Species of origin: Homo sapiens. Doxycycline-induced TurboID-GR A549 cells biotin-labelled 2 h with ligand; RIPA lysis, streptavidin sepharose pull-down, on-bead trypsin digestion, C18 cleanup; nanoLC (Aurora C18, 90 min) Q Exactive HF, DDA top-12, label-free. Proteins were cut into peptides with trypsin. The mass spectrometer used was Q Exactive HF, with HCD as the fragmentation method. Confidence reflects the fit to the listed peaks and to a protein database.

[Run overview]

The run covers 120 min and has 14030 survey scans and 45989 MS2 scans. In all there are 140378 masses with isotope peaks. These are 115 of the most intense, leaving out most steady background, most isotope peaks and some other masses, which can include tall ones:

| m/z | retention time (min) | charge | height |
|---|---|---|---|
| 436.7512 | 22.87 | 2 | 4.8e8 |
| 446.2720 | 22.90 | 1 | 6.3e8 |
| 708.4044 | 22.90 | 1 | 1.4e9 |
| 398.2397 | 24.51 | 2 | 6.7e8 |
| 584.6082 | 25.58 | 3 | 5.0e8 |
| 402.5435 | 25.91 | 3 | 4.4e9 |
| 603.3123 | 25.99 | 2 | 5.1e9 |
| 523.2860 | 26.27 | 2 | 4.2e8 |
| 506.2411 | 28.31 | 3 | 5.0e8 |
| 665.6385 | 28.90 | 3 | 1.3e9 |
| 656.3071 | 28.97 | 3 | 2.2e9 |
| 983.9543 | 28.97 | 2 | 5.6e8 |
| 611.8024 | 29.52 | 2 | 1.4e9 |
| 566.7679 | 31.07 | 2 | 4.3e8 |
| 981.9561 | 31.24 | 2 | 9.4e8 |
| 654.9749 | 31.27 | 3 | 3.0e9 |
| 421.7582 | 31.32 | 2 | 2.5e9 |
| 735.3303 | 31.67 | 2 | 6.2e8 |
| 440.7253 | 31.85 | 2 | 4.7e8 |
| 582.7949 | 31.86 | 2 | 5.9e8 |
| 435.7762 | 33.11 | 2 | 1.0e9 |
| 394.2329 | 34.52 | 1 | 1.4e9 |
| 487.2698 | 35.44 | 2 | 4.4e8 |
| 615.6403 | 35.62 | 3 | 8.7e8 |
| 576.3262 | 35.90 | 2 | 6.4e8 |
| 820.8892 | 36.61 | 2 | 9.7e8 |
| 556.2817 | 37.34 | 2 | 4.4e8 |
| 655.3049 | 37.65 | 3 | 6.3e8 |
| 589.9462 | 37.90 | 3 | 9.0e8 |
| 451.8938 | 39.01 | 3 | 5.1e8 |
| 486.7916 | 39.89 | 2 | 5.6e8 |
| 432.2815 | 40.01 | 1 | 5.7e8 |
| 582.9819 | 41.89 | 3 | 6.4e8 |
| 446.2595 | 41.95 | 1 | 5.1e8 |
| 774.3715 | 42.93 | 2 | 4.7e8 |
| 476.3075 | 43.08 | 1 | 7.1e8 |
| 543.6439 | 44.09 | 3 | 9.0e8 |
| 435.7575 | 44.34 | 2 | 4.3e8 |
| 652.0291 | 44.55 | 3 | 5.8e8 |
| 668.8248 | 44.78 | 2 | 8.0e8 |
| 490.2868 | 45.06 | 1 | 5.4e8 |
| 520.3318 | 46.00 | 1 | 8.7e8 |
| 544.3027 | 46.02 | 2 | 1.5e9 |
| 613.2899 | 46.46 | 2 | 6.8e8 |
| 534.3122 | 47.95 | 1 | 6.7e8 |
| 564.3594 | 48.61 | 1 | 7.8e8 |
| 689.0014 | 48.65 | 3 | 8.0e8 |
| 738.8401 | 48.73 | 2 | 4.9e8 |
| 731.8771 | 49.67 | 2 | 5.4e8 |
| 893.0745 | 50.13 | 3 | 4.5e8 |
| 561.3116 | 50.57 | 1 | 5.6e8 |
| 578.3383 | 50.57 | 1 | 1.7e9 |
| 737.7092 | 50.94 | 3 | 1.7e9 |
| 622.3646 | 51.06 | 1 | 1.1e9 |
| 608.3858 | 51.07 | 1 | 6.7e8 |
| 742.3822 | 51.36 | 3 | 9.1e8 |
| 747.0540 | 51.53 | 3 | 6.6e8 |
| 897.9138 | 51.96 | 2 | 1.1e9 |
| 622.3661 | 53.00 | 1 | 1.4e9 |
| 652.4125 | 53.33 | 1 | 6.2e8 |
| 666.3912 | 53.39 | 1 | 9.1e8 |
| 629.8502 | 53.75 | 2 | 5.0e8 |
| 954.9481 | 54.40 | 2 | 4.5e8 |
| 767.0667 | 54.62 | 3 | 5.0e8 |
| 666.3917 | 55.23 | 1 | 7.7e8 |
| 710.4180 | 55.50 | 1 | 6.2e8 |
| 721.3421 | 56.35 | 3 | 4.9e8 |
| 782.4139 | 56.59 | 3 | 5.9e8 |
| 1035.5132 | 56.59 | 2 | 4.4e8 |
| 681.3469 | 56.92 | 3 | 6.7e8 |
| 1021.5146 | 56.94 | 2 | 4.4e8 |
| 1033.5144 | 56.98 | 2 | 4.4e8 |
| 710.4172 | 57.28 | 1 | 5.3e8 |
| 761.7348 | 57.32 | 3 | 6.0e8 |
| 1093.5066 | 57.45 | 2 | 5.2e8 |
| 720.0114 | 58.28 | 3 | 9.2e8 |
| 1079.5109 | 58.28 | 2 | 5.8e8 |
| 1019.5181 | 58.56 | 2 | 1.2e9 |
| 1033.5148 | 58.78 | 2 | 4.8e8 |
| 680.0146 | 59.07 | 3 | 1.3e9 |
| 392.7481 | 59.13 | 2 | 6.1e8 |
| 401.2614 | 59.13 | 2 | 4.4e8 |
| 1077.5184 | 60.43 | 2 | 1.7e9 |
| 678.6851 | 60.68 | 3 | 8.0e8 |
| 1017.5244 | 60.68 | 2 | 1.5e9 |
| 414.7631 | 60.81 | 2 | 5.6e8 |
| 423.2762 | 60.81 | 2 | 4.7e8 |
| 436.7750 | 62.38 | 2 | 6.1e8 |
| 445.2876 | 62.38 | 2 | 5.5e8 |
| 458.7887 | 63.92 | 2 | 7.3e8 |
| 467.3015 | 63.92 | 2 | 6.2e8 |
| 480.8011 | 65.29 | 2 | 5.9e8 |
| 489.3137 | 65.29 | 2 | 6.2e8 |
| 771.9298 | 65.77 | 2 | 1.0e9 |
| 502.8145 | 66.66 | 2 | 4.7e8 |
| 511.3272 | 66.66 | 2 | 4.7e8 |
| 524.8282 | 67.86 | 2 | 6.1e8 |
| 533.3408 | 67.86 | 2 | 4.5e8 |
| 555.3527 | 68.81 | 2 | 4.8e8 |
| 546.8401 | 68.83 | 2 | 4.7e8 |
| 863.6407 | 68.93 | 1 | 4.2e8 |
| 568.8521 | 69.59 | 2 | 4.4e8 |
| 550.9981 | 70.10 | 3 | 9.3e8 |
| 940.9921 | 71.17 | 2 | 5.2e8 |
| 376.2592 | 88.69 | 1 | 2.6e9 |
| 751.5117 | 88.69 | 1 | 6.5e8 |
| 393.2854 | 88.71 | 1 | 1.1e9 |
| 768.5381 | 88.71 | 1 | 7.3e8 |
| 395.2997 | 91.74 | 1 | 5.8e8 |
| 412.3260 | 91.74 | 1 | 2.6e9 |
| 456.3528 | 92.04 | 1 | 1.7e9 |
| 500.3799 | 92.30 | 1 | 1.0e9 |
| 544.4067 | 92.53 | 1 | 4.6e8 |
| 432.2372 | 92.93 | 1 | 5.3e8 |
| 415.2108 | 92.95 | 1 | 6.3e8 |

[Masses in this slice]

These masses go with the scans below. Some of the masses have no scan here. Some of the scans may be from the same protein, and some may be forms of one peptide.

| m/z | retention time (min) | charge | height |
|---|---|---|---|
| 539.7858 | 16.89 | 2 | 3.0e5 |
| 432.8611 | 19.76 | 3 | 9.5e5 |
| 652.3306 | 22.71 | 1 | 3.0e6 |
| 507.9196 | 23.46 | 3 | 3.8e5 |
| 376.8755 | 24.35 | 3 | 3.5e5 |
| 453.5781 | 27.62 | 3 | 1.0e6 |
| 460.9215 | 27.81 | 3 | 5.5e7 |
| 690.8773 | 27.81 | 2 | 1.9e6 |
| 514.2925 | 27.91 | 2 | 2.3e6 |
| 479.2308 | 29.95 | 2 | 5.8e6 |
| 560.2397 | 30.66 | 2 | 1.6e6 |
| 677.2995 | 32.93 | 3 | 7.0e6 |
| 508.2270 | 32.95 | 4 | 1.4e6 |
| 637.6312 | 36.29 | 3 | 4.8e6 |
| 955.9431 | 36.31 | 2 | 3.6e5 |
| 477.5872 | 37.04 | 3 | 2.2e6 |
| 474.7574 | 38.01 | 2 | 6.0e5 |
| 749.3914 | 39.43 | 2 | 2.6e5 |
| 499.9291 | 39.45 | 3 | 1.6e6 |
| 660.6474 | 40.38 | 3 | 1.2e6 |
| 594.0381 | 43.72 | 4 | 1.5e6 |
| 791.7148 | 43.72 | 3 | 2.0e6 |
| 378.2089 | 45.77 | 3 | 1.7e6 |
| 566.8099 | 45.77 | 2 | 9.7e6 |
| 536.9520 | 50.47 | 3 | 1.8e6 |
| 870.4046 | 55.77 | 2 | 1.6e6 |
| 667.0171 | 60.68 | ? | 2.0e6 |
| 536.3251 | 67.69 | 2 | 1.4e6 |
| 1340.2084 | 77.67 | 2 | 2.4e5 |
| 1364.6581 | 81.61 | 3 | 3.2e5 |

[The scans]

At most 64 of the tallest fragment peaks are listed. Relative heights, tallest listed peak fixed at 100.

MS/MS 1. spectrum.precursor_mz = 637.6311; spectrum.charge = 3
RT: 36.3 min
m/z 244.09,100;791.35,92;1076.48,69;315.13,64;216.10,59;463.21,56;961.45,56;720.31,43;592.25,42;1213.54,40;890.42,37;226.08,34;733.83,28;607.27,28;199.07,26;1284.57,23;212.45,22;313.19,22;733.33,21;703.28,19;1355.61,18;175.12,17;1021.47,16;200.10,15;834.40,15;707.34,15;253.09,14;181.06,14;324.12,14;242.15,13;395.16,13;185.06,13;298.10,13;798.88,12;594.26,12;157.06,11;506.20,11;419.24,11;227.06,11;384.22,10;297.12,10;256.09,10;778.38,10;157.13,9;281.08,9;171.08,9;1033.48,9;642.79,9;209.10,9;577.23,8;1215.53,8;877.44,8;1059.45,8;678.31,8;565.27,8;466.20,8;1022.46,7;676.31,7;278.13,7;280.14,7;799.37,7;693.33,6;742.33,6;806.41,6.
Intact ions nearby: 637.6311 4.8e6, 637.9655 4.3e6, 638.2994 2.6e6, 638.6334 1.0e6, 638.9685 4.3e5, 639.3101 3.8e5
Proposed sequence: NEAIQAAHDAVAQEGQCR
Conf.: very strong, 99%
Interpreted peaks:
175.12 y1
200.10 internal QA
209.10 internal AH
216.10 a2
226.08 b2-H2O
227.06 b2-NH3
242.15 internal IQ
244.09 b2
253.09 internal HD
278.13 y2
280.14 internal AAH
297.12 b3-H2O
298.10 b3-NH3
313.19 internal AIQ
315.13 b3
384.22 internal AIQA
463.21 y4
592.25 y5
607.27 y11++
642.79 y12++
678.31 y13++
703.28 y6-NH3
720.31 y6
733.33 y14-H2O++
733.83 y14-NH3++
742.33 y14++
791.35 y7
798.88 y15++
834.40 y16++
890.42 y8
961.45 y9
1021.47 b10
1059.45 y10-NH3
1076.48 y10
1213.54 y11
1284.57 y12
1355.61 y13

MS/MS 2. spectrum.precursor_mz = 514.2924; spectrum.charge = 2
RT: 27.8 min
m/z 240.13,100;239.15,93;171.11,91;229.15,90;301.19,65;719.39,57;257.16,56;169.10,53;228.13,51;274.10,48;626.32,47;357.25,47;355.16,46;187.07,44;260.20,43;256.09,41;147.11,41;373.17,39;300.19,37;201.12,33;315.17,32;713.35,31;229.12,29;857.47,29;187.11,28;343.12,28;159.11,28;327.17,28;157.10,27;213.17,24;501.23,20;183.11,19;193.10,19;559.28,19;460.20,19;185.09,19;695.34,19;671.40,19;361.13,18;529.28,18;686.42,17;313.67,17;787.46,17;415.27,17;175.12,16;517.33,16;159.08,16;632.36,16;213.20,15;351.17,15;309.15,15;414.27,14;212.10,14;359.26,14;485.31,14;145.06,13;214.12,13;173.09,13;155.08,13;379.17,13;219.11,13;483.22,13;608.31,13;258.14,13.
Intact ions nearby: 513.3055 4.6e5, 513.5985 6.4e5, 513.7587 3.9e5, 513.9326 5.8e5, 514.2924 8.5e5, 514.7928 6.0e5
Proposed sequence: AVGESVQKPL
Conf.: very strong, 99%
Interpreted peaks:
171.11 b2
228.13 b3
229.15 y2
357.25 y3
485.31 y4
671.40 y6
857.47 y8

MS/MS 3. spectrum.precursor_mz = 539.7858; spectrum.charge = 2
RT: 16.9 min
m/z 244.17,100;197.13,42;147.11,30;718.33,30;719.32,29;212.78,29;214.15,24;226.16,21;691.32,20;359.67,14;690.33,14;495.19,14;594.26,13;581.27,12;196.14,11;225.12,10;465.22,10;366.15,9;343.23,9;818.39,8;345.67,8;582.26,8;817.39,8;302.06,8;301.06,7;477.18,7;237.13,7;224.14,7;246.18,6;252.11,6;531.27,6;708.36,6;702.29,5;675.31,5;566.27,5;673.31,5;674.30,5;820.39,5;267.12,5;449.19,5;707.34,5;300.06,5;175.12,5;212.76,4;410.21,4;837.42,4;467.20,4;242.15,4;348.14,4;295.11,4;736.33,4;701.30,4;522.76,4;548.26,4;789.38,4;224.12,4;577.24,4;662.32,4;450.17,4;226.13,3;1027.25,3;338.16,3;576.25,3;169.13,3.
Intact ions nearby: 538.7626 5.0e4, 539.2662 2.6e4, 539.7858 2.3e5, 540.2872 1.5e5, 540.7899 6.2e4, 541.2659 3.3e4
Proposed sequence: QLENNHVPK
Conf.: strong, 95%
Interpreted peaks:
147.11 y1
169.13 internal VP-CO
197.13 internal VP
214.15 a2
224.12 internal NH-CO
224.14 b2-H2O
225.12 b2-NH3
226.16 y2-H2O
237.13 internal HV
242.15 b2
244.17 y2
252.11 internal NH
343.23 y3
359.67 b6-H2O++
366.15 internal NNH
465.22 internal NNHV
495.19 internal ENNH
531.27 precursor-NH3++
581.27 b5-H2O
582.26 b5-NH3
718.33 b6-H2O
817.39 b7-H2O
820.39 y7-NH3
837.42 y7

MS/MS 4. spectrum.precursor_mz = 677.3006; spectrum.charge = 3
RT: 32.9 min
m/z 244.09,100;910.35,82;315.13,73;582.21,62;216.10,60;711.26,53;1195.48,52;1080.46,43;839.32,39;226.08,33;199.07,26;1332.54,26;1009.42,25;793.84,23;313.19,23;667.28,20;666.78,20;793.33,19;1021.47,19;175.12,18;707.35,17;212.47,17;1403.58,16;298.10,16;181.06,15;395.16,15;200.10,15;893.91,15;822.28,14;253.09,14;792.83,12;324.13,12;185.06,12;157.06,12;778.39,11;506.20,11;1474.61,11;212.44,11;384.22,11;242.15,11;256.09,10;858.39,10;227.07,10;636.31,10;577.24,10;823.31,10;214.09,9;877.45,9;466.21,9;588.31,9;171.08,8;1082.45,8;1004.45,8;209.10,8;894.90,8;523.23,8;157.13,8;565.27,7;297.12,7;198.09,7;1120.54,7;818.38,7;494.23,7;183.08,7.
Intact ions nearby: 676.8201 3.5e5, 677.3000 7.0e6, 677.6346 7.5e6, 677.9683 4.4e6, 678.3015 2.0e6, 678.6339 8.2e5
Against scan 1, the neutral mass is about 119.01 Da heavier. The peaks in common include that scan's b2, b3, b10 and y1. Shifted by that mass: that scan's y4 to 582.21, y5 to 711.26, y6 to 839.32, y7 to 910.35, y8 to 1009.42.
Proposed sequence: NEAIQAAHDAVAQEGQC(cys)R
Conf.: strong, 85%
Interpreted peaks:
175.12 y1
199.07 y2++
200.10 internal QA
209.10 internal AH
216.10 a2
226.08 b2-H2O
227.07 b2-NH3
242.15 internal IQ
244.09 b2
253.09 internal HD
297.12 b3-H2O
298.10 b3-NH3
313.19 internal AIQ
315.13 b3
384.22 internal AIQA
582.21 y4
666.78 y11++
667.28 y11++ isotope
711.26 y5
792.83 y14-H2O++
793.33 y14-NH3++
793.84 y14-NH3++ isotope
818.38 b8-NH3
822.28 y6-NH3
839.32 y6
858.39 y15++
910.35 y7
1004.45 b10-NH3
1009.42 y8
1021.47 b10
1080.46 y9
1120.54 b11
1195.48 y10
1332.54 y11
1403.58 y12
1474.61 y13

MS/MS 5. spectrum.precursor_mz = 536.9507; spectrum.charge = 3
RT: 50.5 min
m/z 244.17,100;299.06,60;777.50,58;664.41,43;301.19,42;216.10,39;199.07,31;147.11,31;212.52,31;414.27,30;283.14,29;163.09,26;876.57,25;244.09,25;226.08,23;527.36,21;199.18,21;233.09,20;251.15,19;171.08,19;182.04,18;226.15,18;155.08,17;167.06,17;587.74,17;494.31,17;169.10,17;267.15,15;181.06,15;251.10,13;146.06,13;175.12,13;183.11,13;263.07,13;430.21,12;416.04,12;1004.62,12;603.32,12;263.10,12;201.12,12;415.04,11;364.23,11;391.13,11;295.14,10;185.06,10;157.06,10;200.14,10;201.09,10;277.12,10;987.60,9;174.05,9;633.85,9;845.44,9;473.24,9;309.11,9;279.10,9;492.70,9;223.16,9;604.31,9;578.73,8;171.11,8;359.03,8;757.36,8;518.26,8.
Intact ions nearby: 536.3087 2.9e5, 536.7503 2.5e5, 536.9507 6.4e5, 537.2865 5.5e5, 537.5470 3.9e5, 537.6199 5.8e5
Proposed sequence: NEVDM(ox)QVLHLLGPK
Conf.: very strong, 99%
Interpreted peaks:
147.11 y1
155.08 internal GP
171.11 internal LG
216.10 a2
223.16 internal LH-CO
226.08 b2-H2O
226.15 y2-H2O
244.09 b2
244.17 y2
251.15 internal LH
263.07 internal DM(ox)
301.19 y3
364.23 internal LHL
391.13 internal DM(ox)Q
414.27 y4
494.31 y9-NH3++
527.36 y5
633.85 y11++
664.41 y6
777.50 y7
876.57 y8
987.60 y9-NH3
1004.62 y9

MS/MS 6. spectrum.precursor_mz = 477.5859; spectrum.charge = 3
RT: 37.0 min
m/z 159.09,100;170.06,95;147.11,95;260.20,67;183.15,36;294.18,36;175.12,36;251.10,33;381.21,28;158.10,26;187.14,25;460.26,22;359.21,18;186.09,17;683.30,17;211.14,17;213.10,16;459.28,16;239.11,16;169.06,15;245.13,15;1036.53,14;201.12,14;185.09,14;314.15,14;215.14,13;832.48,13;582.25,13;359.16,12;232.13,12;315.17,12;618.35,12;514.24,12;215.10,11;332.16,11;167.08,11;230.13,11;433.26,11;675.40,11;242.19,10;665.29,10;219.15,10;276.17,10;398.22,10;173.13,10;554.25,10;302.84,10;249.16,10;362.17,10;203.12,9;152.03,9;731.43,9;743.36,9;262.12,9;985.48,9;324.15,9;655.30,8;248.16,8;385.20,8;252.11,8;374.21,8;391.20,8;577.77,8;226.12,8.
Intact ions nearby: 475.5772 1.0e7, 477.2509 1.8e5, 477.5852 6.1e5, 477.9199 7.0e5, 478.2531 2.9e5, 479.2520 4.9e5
Proposed sequence: WAGFHTIKDDIK
Conf.: strong, 90%
Interpreted peaks:
147.11 y1
159.09 W immonium
230.13 a2
242.19 y2-H2O
260.20 y2
359.16 internal KDD
577.77 b10-NH3++
618.35 y5
731.43 y6
832.48 y7

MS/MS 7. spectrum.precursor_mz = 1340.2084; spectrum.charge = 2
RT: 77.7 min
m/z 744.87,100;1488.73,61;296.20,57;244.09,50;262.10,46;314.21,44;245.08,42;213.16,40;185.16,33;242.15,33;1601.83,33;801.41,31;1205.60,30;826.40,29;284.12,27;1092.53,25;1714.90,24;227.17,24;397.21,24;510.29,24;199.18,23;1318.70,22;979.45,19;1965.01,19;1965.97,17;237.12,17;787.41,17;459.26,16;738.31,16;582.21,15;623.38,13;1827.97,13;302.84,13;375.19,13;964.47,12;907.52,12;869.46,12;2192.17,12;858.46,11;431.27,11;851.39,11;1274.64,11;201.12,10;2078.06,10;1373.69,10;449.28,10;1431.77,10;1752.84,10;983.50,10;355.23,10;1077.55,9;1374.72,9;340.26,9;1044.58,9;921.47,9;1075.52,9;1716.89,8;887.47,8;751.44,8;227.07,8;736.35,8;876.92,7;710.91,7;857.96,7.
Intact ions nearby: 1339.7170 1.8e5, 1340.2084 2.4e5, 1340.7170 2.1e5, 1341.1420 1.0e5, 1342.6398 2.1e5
Proposed sequence: IVTYPGELLLQ(deam)GVHDDVDIILLQD
Conf.: moderate, 70%
Interpreted peaks:
185.16 a2
213.16 b2
244.09 y2-H2O
245.08 y2-NH3
262.10 y2
284.12 internal PGE
296.20 b3-H2O
314.21 b3
340.26 internal LLL
355.23 internal LLQ
375.19 y3
397.21 internal PGEL
459.26 b4-H2O
510.29 internal PGELL
623.38 internal PGELLL
983.50 b18++
1965.97 b18

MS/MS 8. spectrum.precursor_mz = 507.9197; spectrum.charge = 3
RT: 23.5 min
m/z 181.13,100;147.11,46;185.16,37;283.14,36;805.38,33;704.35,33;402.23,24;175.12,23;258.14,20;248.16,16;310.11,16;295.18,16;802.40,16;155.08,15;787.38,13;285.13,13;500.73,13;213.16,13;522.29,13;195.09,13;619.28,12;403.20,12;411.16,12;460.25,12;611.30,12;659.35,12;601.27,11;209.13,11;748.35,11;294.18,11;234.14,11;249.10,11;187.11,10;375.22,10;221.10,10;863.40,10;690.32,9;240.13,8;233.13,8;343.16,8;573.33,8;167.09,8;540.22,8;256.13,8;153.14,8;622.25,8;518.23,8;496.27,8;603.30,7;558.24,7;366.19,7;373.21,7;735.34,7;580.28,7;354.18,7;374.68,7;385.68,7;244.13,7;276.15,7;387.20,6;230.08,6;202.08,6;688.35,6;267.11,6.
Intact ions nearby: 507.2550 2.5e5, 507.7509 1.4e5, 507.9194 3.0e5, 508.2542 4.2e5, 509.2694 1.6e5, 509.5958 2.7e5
Proposed sequence: GPEHSNIQHFVEK
Conf.: very strong, 99%
Interpreted peaks:
147.11 y1
155.08 b2
256.13 a3
258.14 y2-H2O
276.15 y2
375.22 y3
500.73 b9++
522.29 y4
611.30 y10-NH3++
622.25 b6
659.35 y5
735.34 b7
863.40 b8

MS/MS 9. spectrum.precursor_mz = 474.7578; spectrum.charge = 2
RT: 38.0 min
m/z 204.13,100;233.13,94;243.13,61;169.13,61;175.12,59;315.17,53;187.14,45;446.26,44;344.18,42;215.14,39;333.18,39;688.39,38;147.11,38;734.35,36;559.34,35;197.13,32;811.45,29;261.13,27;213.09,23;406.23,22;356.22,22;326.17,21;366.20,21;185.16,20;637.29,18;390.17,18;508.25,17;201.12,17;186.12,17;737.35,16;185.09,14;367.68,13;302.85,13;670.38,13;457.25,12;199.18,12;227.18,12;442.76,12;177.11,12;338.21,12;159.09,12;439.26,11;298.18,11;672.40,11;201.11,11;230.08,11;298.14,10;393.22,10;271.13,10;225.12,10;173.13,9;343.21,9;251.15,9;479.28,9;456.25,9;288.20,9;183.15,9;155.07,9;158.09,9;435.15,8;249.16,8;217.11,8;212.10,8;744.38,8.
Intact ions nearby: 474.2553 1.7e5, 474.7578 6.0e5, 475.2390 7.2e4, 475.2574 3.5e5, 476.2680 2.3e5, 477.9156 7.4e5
Proposed sequence: M(ox)LEILEGK
Conf.: very strong, 99%
Interpreted peaks:
147.11 y1
186.12 y2-H2O
197.13 b2-CH4SO
204.13 y2
233.13 a2
261.13 b2
315.17 y3-H2O
326.17 b3-CH4SO
333.18 y3
338.21 internal LEI-H2O
356.22 internal LEI
390.17 b3
439.26 b4-CH4SO
442.76 precursor-CH4SO++
446.26 y4
559.34 y5
670.38 y6-H2O
688.39 y6

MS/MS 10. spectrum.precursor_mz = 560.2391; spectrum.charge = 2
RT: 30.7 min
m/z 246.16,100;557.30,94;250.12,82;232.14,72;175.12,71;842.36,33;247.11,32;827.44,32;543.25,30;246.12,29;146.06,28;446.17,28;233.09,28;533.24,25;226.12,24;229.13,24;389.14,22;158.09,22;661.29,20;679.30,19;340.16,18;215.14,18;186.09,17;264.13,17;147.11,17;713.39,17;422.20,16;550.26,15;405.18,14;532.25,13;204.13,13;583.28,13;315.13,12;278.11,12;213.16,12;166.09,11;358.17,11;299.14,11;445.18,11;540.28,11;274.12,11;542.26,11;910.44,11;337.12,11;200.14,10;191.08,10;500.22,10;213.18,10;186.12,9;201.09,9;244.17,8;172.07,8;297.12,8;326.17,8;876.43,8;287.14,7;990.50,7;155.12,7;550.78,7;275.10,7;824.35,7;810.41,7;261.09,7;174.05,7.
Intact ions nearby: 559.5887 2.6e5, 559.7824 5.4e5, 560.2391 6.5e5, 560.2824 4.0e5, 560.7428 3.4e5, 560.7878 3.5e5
Proposed sequence: NYYEQW(diox)GK
Conf.: strong, 90%
Interpreted peaks:
147.11 y1
186.12 y2-H2O
204.13 y2
250.12 a2
261.09 b2-NH3
278.11 b2
405.18 y3-NH3
422.20 y3
532.25 y4-H2O
533.24 y4-NH3
550.26 y4
661.29 y5-H2O
679.30 y5
824.35 y6-H2O
842.36 y6

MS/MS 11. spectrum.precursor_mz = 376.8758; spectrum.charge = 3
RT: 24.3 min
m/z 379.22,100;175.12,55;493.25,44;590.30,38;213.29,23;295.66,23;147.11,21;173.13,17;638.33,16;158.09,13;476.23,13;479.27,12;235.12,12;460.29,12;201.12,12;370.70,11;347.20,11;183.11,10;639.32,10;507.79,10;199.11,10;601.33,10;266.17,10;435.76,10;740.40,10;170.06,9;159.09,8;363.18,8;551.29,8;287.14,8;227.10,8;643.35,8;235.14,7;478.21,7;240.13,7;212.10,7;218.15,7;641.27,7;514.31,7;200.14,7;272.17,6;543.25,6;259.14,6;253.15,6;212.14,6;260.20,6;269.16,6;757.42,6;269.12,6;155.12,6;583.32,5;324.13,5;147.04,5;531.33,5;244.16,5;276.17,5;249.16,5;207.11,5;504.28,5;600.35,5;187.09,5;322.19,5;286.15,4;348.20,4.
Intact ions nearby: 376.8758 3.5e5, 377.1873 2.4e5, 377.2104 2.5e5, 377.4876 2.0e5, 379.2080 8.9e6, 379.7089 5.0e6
Proposed sequence: GGGSLPESLRR
Conf.: very strong, 99%
Interpreted peaks:
158.09 y1-NH3
175.12 y1
266.17 y4++
370.70 y6-NH3++
379.22 y6++
435.76 y7++
479.27 y8++
507.79 y9++
514.31 y4-NH3
531.33 y4
583.32 internal PESLR
643.35 y5-NH3
740.40 y6-NH3
757.42 y6

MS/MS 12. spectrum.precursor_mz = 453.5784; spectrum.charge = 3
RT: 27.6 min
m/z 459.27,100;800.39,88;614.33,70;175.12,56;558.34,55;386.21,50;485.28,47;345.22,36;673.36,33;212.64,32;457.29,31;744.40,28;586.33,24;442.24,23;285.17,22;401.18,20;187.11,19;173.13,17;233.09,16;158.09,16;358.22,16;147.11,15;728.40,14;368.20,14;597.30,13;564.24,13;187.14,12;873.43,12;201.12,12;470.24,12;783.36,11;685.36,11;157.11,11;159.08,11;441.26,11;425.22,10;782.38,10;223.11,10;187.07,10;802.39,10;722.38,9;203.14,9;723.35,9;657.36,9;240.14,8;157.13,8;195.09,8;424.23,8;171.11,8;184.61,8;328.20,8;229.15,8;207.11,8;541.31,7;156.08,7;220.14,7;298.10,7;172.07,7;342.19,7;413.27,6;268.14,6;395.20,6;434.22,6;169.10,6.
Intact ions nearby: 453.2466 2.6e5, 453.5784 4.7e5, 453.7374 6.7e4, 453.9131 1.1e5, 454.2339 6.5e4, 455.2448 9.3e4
Proposed sequence: RQLSEDGRQLR with an M+1 precursor
Conf.: very weak, 15%
Runners-up: RQLSEDGRQ(deam)LR, very weak, 10%
Interpreted peaks, taking the likeliest candidate:
157.11 y1-H2O
158.09 y1-NH3
175.12 y1
285.17 b2
342.19 internal GRQ
457.29 a4
485.28 b4
586.33 a5
597.30 b5-NH3
614.33 b5

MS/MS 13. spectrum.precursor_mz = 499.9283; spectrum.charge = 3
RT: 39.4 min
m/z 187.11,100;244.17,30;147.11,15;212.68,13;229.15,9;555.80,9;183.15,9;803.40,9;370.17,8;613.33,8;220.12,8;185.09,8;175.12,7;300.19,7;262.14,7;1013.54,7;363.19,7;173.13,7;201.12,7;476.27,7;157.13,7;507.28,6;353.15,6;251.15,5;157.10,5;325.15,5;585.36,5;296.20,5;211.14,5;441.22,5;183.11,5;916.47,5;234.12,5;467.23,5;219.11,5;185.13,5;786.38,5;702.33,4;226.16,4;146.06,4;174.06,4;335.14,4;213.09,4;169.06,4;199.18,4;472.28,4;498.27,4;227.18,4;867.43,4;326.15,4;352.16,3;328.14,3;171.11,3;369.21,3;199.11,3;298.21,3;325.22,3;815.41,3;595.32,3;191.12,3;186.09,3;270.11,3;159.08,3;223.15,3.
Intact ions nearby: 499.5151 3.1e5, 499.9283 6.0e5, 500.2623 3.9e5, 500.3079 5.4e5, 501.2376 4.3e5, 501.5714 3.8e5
Proposed sequence: QGTTPPIW(kyn)HLTDK
Conf.: strong, 90%
Interpreted peaks:
147.11 y1
169.06 b2-NH3
186.09 b2
262.14 y2
270.11 b3-NH3
363.19 y3
370.17 b4-H2O
441.22 internal IW(kyn)H
467.23 b5-H2O
476.27 y4
498.27 y8-H2O++
507.28 y8++
555.80 y9++
595.32 y5-H2O
613.33 y5
786.38 y6-NH3
803.40 y6
867.43 b8-H2O
1013.54 y8

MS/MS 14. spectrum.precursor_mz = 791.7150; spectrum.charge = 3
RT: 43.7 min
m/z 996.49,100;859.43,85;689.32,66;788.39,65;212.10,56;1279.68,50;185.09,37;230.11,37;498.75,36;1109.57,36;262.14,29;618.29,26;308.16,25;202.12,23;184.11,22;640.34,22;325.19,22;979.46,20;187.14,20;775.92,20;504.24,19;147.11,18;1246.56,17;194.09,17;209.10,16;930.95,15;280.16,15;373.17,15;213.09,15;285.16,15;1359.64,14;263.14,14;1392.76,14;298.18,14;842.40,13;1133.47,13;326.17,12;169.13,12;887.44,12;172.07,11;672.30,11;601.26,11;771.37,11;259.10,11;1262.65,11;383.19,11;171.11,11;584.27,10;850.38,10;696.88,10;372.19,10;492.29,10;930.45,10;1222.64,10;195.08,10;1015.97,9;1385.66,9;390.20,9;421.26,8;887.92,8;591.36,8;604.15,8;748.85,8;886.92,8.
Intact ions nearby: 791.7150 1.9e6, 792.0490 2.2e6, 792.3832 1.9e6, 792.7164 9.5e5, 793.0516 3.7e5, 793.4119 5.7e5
Proposed sequence: QTIGNSC(cys)GTIGLIHAVANNQDK
Conf.: strong, 90%
Interpreted peaks:
147.11 y1
171.11 internal IG
172.07 internal GN
202.12 a2
209.10 internal HA
212.10 b2-H2O
213.09 b2-NH3
230.11 b2
259.10 internal GNS
262.14 y2
285.16 internal IGN
325.19 b3-H2O
326.17 b3-NH3
372.19 y3-H2O
373.17 y3-NH3
383.19 b4-NH3
390.20 y3
421.26 internal GLIH
498.75 y9++
504.24 y4
584.27 b6-NH3
601.26 y5-NH3
618.29 y5
640.34 y12++
672.30 y6-NH3
689.32 y6
696.88 y13++
748.85 b14-H2O++
771.37 y7-NH3
775.92 y15++
788.39 y7
842.40 y8-NH3
859.43 y8
886.92 y16++
930.45 y17++
930.95 y17++ isotope
979.46 y9-NH3
996.49 y9
1015.97 y19++
1109.57 y10
1133.47 b11-H2O
1222.64 y11
1246.56 b12-H2O
1262.65 y12-NH3
1279.68 y12
1359.64 b13-H2O
1392.76 y13

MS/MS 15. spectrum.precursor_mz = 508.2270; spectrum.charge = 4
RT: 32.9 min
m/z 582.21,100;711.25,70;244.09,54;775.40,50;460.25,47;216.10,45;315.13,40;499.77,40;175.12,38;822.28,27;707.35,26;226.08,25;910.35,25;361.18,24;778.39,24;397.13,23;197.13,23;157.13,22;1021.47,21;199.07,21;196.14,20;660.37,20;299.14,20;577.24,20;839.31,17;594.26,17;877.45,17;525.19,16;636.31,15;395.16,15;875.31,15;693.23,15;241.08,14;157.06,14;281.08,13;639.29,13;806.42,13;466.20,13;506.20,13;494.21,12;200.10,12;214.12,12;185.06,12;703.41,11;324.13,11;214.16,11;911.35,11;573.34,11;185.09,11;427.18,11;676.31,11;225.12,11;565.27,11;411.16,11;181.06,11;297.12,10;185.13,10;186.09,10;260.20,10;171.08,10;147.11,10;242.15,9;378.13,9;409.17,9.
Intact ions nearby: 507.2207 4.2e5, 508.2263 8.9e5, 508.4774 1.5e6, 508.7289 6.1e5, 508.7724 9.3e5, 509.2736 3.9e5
The same neutral mass as scan 4, at another charge and at about the same time. Recurring here: scan 4's b3, b10, y1, y2++, y4, y5, y6 and y7.
Proposed sequence: NEAIQAAHDAVAQEGQC(cys)R
Conf.: strong, 90%
Interpreted peaks:
157.13 internal AI-CO
175.12 y1
185.13 internal AI
186.09 internal GQ
199.07 y2++
200.10 internal QA
214.16 internal IQ-CO
216.10 a2
226.08 b2-H2O
242.15 internal IQ
244.09 b2
297.12 b3-H2O
315.13 b3
324.13 internal AHD
397.13 y2
411.16 y6-H2O++
525.19 y3
582.21 y4
639.29 y17+++
711.25 y5
822.28 y6-NH3
839.31 y6
910.35 y7
1021.47 b10

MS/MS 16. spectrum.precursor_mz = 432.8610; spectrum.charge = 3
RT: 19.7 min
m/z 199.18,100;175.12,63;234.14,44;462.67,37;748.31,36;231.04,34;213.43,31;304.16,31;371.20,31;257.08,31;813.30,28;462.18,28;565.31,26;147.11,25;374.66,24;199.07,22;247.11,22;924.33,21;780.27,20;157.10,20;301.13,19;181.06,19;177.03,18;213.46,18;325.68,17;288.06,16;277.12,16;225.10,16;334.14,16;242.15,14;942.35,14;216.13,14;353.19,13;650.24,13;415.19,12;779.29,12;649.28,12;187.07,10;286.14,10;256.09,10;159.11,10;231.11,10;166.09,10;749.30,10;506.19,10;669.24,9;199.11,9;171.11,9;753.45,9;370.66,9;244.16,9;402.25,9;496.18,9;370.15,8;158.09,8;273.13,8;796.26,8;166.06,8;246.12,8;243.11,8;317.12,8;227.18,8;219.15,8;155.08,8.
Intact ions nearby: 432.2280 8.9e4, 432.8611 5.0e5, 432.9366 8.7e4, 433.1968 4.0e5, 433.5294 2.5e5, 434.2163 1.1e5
Proposed sequence: unidentified

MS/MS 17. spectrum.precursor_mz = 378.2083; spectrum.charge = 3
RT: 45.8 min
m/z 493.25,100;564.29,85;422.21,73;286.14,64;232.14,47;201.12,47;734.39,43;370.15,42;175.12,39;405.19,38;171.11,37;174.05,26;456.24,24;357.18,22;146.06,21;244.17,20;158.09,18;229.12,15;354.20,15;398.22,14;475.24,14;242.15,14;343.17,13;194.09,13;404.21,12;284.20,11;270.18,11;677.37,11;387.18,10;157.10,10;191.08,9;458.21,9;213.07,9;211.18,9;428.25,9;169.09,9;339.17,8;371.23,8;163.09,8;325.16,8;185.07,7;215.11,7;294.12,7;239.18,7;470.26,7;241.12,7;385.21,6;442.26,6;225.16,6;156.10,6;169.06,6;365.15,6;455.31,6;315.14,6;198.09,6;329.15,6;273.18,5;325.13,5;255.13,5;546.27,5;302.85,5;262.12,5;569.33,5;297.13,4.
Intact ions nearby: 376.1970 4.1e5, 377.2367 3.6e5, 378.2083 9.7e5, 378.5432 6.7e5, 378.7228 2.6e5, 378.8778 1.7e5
Proposed sequence: VADIGLAAW(kyn)GR
Conf.: strong, 90%
Interpreted peaks:
158.09 y1-NH3
171.11 b2
175.12 y1
201.12 internal DI-CO
215.11 y2-NH3
229.12 internal DI
232.14 y2
242.15 internal GLA
262.12 internal AW(kyn)
284.20 internal IGL
286.14 b3
357.18 internal ADIG
404.21 y3-H2O
405.19 y3-NH3
422.21 y3
428.25 a5
456.24 b5
475.24 y4-H2O
493.25 y4
564.29 y5
569.33 b6
677.37 y6
734.39 y7

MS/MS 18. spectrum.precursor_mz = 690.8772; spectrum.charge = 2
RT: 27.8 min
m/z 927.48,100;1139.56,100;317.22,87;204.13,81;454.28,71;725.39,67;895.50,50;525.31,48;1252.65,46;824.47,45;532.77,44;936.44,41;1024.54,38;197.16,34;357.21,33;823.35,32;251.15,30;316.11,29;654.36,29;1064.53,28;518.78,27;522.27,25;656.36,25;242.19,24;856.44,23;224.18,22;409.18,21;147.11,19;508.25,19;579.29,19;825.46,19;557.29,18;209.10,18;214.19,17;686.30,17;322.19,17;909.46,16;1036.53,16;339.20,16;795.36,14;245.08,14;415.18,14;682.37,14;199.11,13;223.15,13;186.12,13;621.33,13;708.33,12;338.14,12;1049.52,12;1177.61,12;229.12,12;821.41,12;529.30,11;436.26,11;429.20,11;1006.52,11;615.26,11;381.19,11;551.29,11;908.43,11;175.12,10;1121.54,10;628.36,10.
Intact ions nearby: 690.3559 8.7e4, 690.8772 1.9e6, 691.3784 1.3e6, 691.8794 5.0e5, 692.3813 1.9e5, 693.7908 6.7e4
Proposed sequence: KLDEAVAEAHLGK
Conf.: very strong, 99%
Interpreted peaks:
147.11 y1
186.12 y2-H2O
204.13 y2
209.10 internal AH
214.19 a2
223.15 internal HL-CO
224.18 b2-H2O
229.12 internal LD
242.19 b2
245.08 internal DE
251.15 internal HL
316.11 internal DEA
317.22 y3
322.19 internal AHL
338.14 internal EAH
339.20 b3-H2O
357.21 b3
409.18 internal AEAH
415.18 internal DEAV
429.20 internal LDEA
436.26 y4-H2O
454.28 y4
525.31 y5
529.30 a5
532.77 b10++
557.29 b5
654.36 y6
656.36 b6
682.37 precursor-NH3++
725.39 y7
856.44 b8
895.50 y9
909.46 b9-H2O
927.48 b9
1006.52 y10-H2O
1024.54 y10
1036.53 a10
1064.53 b10
1139.56 y11
1177.61 b11
1252.65 y12

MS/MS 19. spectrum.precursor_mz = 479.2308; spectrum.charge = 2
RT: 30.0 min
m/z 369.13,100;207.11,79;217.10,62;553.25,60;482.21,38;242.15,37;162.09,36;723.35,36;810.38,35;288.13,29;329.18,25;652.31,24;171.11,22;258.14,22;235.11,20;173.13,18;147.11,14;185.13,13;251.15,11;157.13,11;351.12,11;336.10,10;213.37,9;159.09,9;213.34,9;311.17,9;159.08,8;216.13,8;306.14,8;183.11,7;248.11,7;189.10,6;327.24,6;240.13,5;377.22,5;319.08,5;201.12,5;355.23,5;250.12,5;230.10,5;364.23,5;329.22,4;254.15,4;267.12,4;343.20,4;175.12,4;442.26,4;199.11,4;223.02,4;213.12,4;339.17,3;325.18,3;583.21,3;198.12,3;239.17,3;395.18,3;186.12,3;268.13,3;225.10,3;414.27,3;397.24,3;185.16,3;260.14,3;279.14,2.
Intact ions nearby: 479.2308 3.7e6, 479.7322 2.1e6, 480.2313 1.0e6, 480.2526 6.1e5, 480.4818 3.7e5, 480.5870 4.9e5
Proposed sequence: FSAVALC(cys)K
Conf.: strong, 90%
Interpreted peaks:
147.11 y1
157.13 internal AL-CO
159.08 internal SA
171.11 internal AV
185.13 internal AL
207.11 a2
217.10 b2-H2O
235.11 b2
240.13 internal SAV-H2O
242.15 internal AVA
258.14 internal SAV
288.13 b3-H2O
306.14 b3
329.18 internal SAVA
336.10 internal LC(cys)
351.12 y2-H2O
355.23 internal AVAL
369.13 y2
482.21 y3
553.25 y4
652.31 y5
723.35 y6
810.38 y7

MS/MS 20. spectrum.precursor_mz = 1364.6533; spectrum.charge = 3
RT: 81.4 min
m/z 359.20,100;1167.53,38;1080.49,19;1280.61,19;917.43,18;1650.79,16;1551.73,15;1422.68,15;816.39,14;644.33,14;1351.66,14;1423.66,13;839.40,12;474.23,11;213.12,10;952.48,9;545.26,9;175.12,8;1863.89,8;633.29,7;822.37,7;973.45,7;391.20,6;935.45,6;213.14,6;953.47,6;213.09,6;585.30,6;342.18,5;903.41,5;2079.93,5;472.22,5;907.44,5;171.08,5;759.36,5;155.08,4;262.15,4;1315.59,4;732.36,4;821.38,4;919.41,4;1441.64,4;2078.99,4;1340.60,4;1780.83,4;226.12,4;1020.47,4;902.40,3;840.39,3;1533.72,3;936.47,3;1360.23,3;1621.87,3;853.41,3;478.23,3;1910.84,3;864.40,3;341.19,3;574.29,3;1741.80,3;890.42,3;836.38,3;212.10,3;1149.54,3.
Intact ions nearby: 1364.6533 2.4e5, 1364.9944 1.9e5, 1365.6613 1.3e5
Proposed sequence: none found

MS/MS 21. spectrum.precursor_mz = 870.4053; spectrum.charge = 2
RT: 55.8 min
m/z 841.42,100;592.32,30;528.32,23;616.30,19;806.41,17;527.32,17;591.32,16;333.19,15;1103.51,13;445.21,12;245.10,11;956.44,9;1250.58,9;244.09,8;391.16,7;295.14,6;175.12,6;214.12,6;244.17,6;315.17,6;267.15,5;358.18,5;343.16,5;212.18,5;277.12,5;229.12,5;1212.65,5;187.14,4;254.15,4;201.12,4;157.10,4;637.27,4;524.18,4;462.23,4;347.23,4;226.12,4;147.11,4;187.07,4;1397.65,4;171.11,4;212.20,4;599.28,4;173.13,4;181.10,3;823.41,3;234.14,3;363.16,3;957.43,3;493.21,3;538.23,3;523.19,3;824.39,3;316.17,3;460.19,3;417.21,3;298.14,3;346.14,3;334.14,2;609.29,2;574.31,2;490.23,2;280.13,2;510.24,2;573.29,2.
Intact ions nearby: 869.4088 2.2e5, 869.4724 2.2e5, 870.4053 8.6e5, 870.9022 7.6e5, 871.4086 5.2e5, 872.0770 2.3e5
Proposed sequence: VGGEFFFDPQPADASR
Conf.: very strong, 99%
Interpreted peaks:
157.10 b2
175.12 y1
187.07 internal GE
214.12 b3
226.12 internal PQ
244.09 internal GGE
267.15 internal FF-CO
277.12 internal EF
295.14 internal FF
315.17 a4
333.19 y3
334.14 internal GEF
343.16 b4
391.16 internal GGEF
462.23 a5
490.23 b5
599.28 y6-NH3
616.30 y6
823.41 y8-H2O
824.39 y8-NH3
841.42 y8
956.44 y9
1103.51 y10
1250.58 y11
1397.65 y12

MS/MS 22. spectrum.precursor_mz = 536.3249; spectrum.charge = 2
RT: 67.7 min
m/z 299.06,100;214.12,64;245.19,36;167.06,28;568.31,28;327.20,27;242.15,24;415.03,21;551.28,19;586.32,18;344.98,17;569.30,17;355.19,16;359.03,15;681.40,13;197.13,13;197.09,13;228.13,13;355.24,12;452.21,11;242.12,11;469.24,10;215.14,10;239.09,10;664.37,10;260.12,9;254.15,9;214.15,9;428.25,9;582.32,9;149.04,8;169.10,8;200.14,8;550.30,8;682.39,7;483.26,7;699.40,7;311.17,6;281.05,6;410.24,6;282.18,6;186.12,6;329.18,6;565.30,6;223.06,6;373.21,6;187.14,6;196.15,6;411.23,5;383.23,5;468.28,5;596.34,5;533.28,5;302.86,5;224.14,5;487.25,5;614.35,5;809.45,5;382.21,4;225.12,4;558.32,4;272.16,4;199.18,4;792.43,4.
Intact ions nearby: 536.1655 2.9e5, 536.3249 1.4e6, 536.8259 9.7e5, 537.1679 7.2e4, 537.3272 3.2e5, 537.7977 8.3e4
Proposed sequence: VNLTGTIQLL
Conf.: very strong, 99%
Interpreted peaks:
186.12 a2
197.09 b2-NH3
214.12 b2
242.12 internal TGT-H2O
245.19 y2
254.15 internal LTG-H2O
260.12 internal TGT
272.16 internal LTG
311.17 internal NLT-H2O
327.20 b3
329.18 internal NLT
373.21 internal LTGT
410.24 b4-H2O
428.25 b4
558.32 a6
568.31 b6-H2O
586.32 b6
681.40 b7-H2O
699.40 b7
809.45 b8-H2O

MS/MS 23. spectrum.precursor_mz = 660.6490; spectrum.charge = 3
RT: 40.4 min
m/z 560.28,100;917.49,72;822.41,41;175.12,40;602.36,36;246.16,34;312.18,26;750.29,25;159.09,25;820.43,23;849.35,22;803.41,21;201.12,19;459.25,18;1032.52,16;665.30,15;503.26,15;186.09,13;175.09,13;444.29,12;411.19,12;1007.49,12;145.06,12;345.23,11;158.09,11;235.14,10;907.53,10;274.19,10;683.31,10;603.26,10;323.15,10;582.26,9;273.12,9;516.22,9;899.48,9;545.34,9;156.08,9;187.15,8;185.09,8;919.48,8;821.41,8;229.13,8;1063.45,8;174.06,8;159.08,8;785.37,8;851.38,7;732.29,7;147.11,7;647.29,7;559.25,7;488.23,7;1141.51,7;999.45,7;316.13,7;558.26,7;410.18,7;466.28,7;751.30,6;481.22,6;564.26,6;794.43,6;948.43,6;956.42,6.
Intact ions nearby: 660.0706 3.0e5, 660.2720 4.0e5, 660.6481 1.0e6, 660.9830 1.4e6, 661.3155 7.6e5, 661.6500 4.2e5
Proposed sequence: ASYGHSM(ox)VVDPW(diox)GTVVAR
Conf.: strong, 90%
Interpreted peaks:
158.09 y1-NH3
159.08 b2
159.09 W immonium
175.12 y1
201.12 internal TV
229.13 y2-NH3
246.16 y2
316.13 internal PW(diox)
345.23 y3
444.29 y4
459.25 y8++
488.23 a5
516.22 b5
545.34 y5
602.36 y6
603.26 b6
732.29 b7-H2O
750.29 b7
803.41 y7-NH3
820.43 y7
849.35 b8
899.48 y8-H2O
917.49 y8
948.43 b9
999.45 b10-CH4SO
1032.52 y9
1063.45 b10

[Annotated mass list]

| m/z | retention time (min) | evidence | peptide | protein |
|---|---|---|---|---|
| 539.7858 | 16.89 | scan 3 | QLENNHVPK | OXNAD1 |
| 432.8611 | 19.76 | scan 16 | no label | - |
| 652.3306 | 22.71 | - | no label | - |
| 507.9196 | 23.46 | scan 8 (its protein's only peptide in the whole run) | GPEHSNIQHFVEK | MLLT3 (rests on one peptide) |
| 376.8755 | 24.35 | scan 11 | GGGSLPESLRR | GALE |
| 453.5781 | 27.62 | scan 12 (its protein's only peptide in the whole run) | RQLSEDGRQLR with an M+1 precursor (only a guess) | MAST4, if the peptide is right (rests on one peptide) |
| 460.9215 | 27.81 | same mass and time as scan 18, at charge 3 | KLDEAVAEAHLGK | AHCY |
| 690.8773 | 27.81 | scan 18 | KLDEAVAEAHLGK | AHCY |
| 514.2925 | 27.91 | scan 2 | AVGESVQKPL | GALE |
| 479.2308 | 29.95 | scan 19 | FSAVALC(cys)K | UCHL1 |
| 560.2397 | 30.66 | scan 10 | NYYEQW(diox)GK | HNRNPA2B1 |
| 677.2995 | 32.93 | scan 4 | NEAIQAAHDAVAQEGQC(cys)R | UCHL1 |
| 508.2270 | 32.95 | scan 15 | NEAIQAAHDAVAQEGQC(cys)R | UCHL1 |
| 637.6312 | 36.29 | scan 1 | NEAIQAAHDAVAQEGQCR | UCHL1 |
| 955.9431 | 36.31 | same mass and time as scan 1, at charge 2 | NEAIQAAHDAVAQEGQCR | UCHL1 |
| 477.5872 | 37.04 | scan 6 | WAGFHTIKDDIK | SUGP2 |
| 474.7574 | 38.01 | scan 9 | M(ox)LEILEGK | EIF4G2 |
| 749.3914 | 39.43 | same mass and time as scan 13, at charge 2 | QGTTPPIW(kyn)HLTDK | ADAR |
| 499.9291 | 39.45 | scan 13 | QGTTPPIW(kyn)HLTDK | ADAR |
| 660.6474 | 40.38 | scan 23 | ASYGHSM(ox)VVDPW(diox)GTVVAR | NIT1 |
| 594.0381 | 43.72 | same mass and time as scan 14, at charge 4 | QTIGNSC(cys)GTIGLIHAVANNQDK | UCHL1 |
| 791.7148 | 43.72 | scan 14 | QTIGNSC(cys)GTIGLIHAVANNQDK | UCHL1 |
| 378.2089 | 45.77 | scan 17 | VADIGLAAW(kyn)GR | AHCY |
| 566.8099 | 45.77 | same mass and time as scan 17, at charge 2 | VADIGLAAW(kyn)GR | AHCY |
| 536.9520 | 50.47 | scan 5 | NEVDM(ox)QVLHLLGPK | QARS1 |
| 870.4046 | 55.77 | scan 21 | VGGEFFFDPQPADASR | OXNAD1 |
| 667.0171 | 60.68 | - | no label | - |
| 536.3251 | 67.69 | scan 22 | VNLTGTIQLL | GALE |
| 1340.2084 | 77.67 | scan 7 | IVTYPGELLLQ(deam)GVHDDVDIILLQD (uncertain) | ABRACL, if the peptide is right |
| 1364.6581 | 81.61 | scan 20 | no label | - |

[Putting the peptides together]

- Scans 1, 4, 14, 15 and 19: 3 peptides of Ubiquitin carboxyl-terminal hydrolase isozyme L1 (UCHL1, P09936). These scans cover residues 84-105, 136-153 and 214-221 of its 223 residues.
- Scans 2, 11 and 22: 3 peptides of UDP-glucose 4-epimerase (GALE, Q14376). These scans cover residues 41-51, 93-102 and 107-116 of its 348 residues.
- Scans 3 and 21: 2 peptides of Oxidoreductase NAD-binding domain-containing protein 1 (OXNAD1, Q96HP4). These scans cover residues 155-170 and 295-303 of its 312 residues.
- Scans 17 and 18: 2 peptides of Adenosylhomocysteinase (AHCY, P23526). These scans cover residues 9-19 and 389-401 of its 432 residues.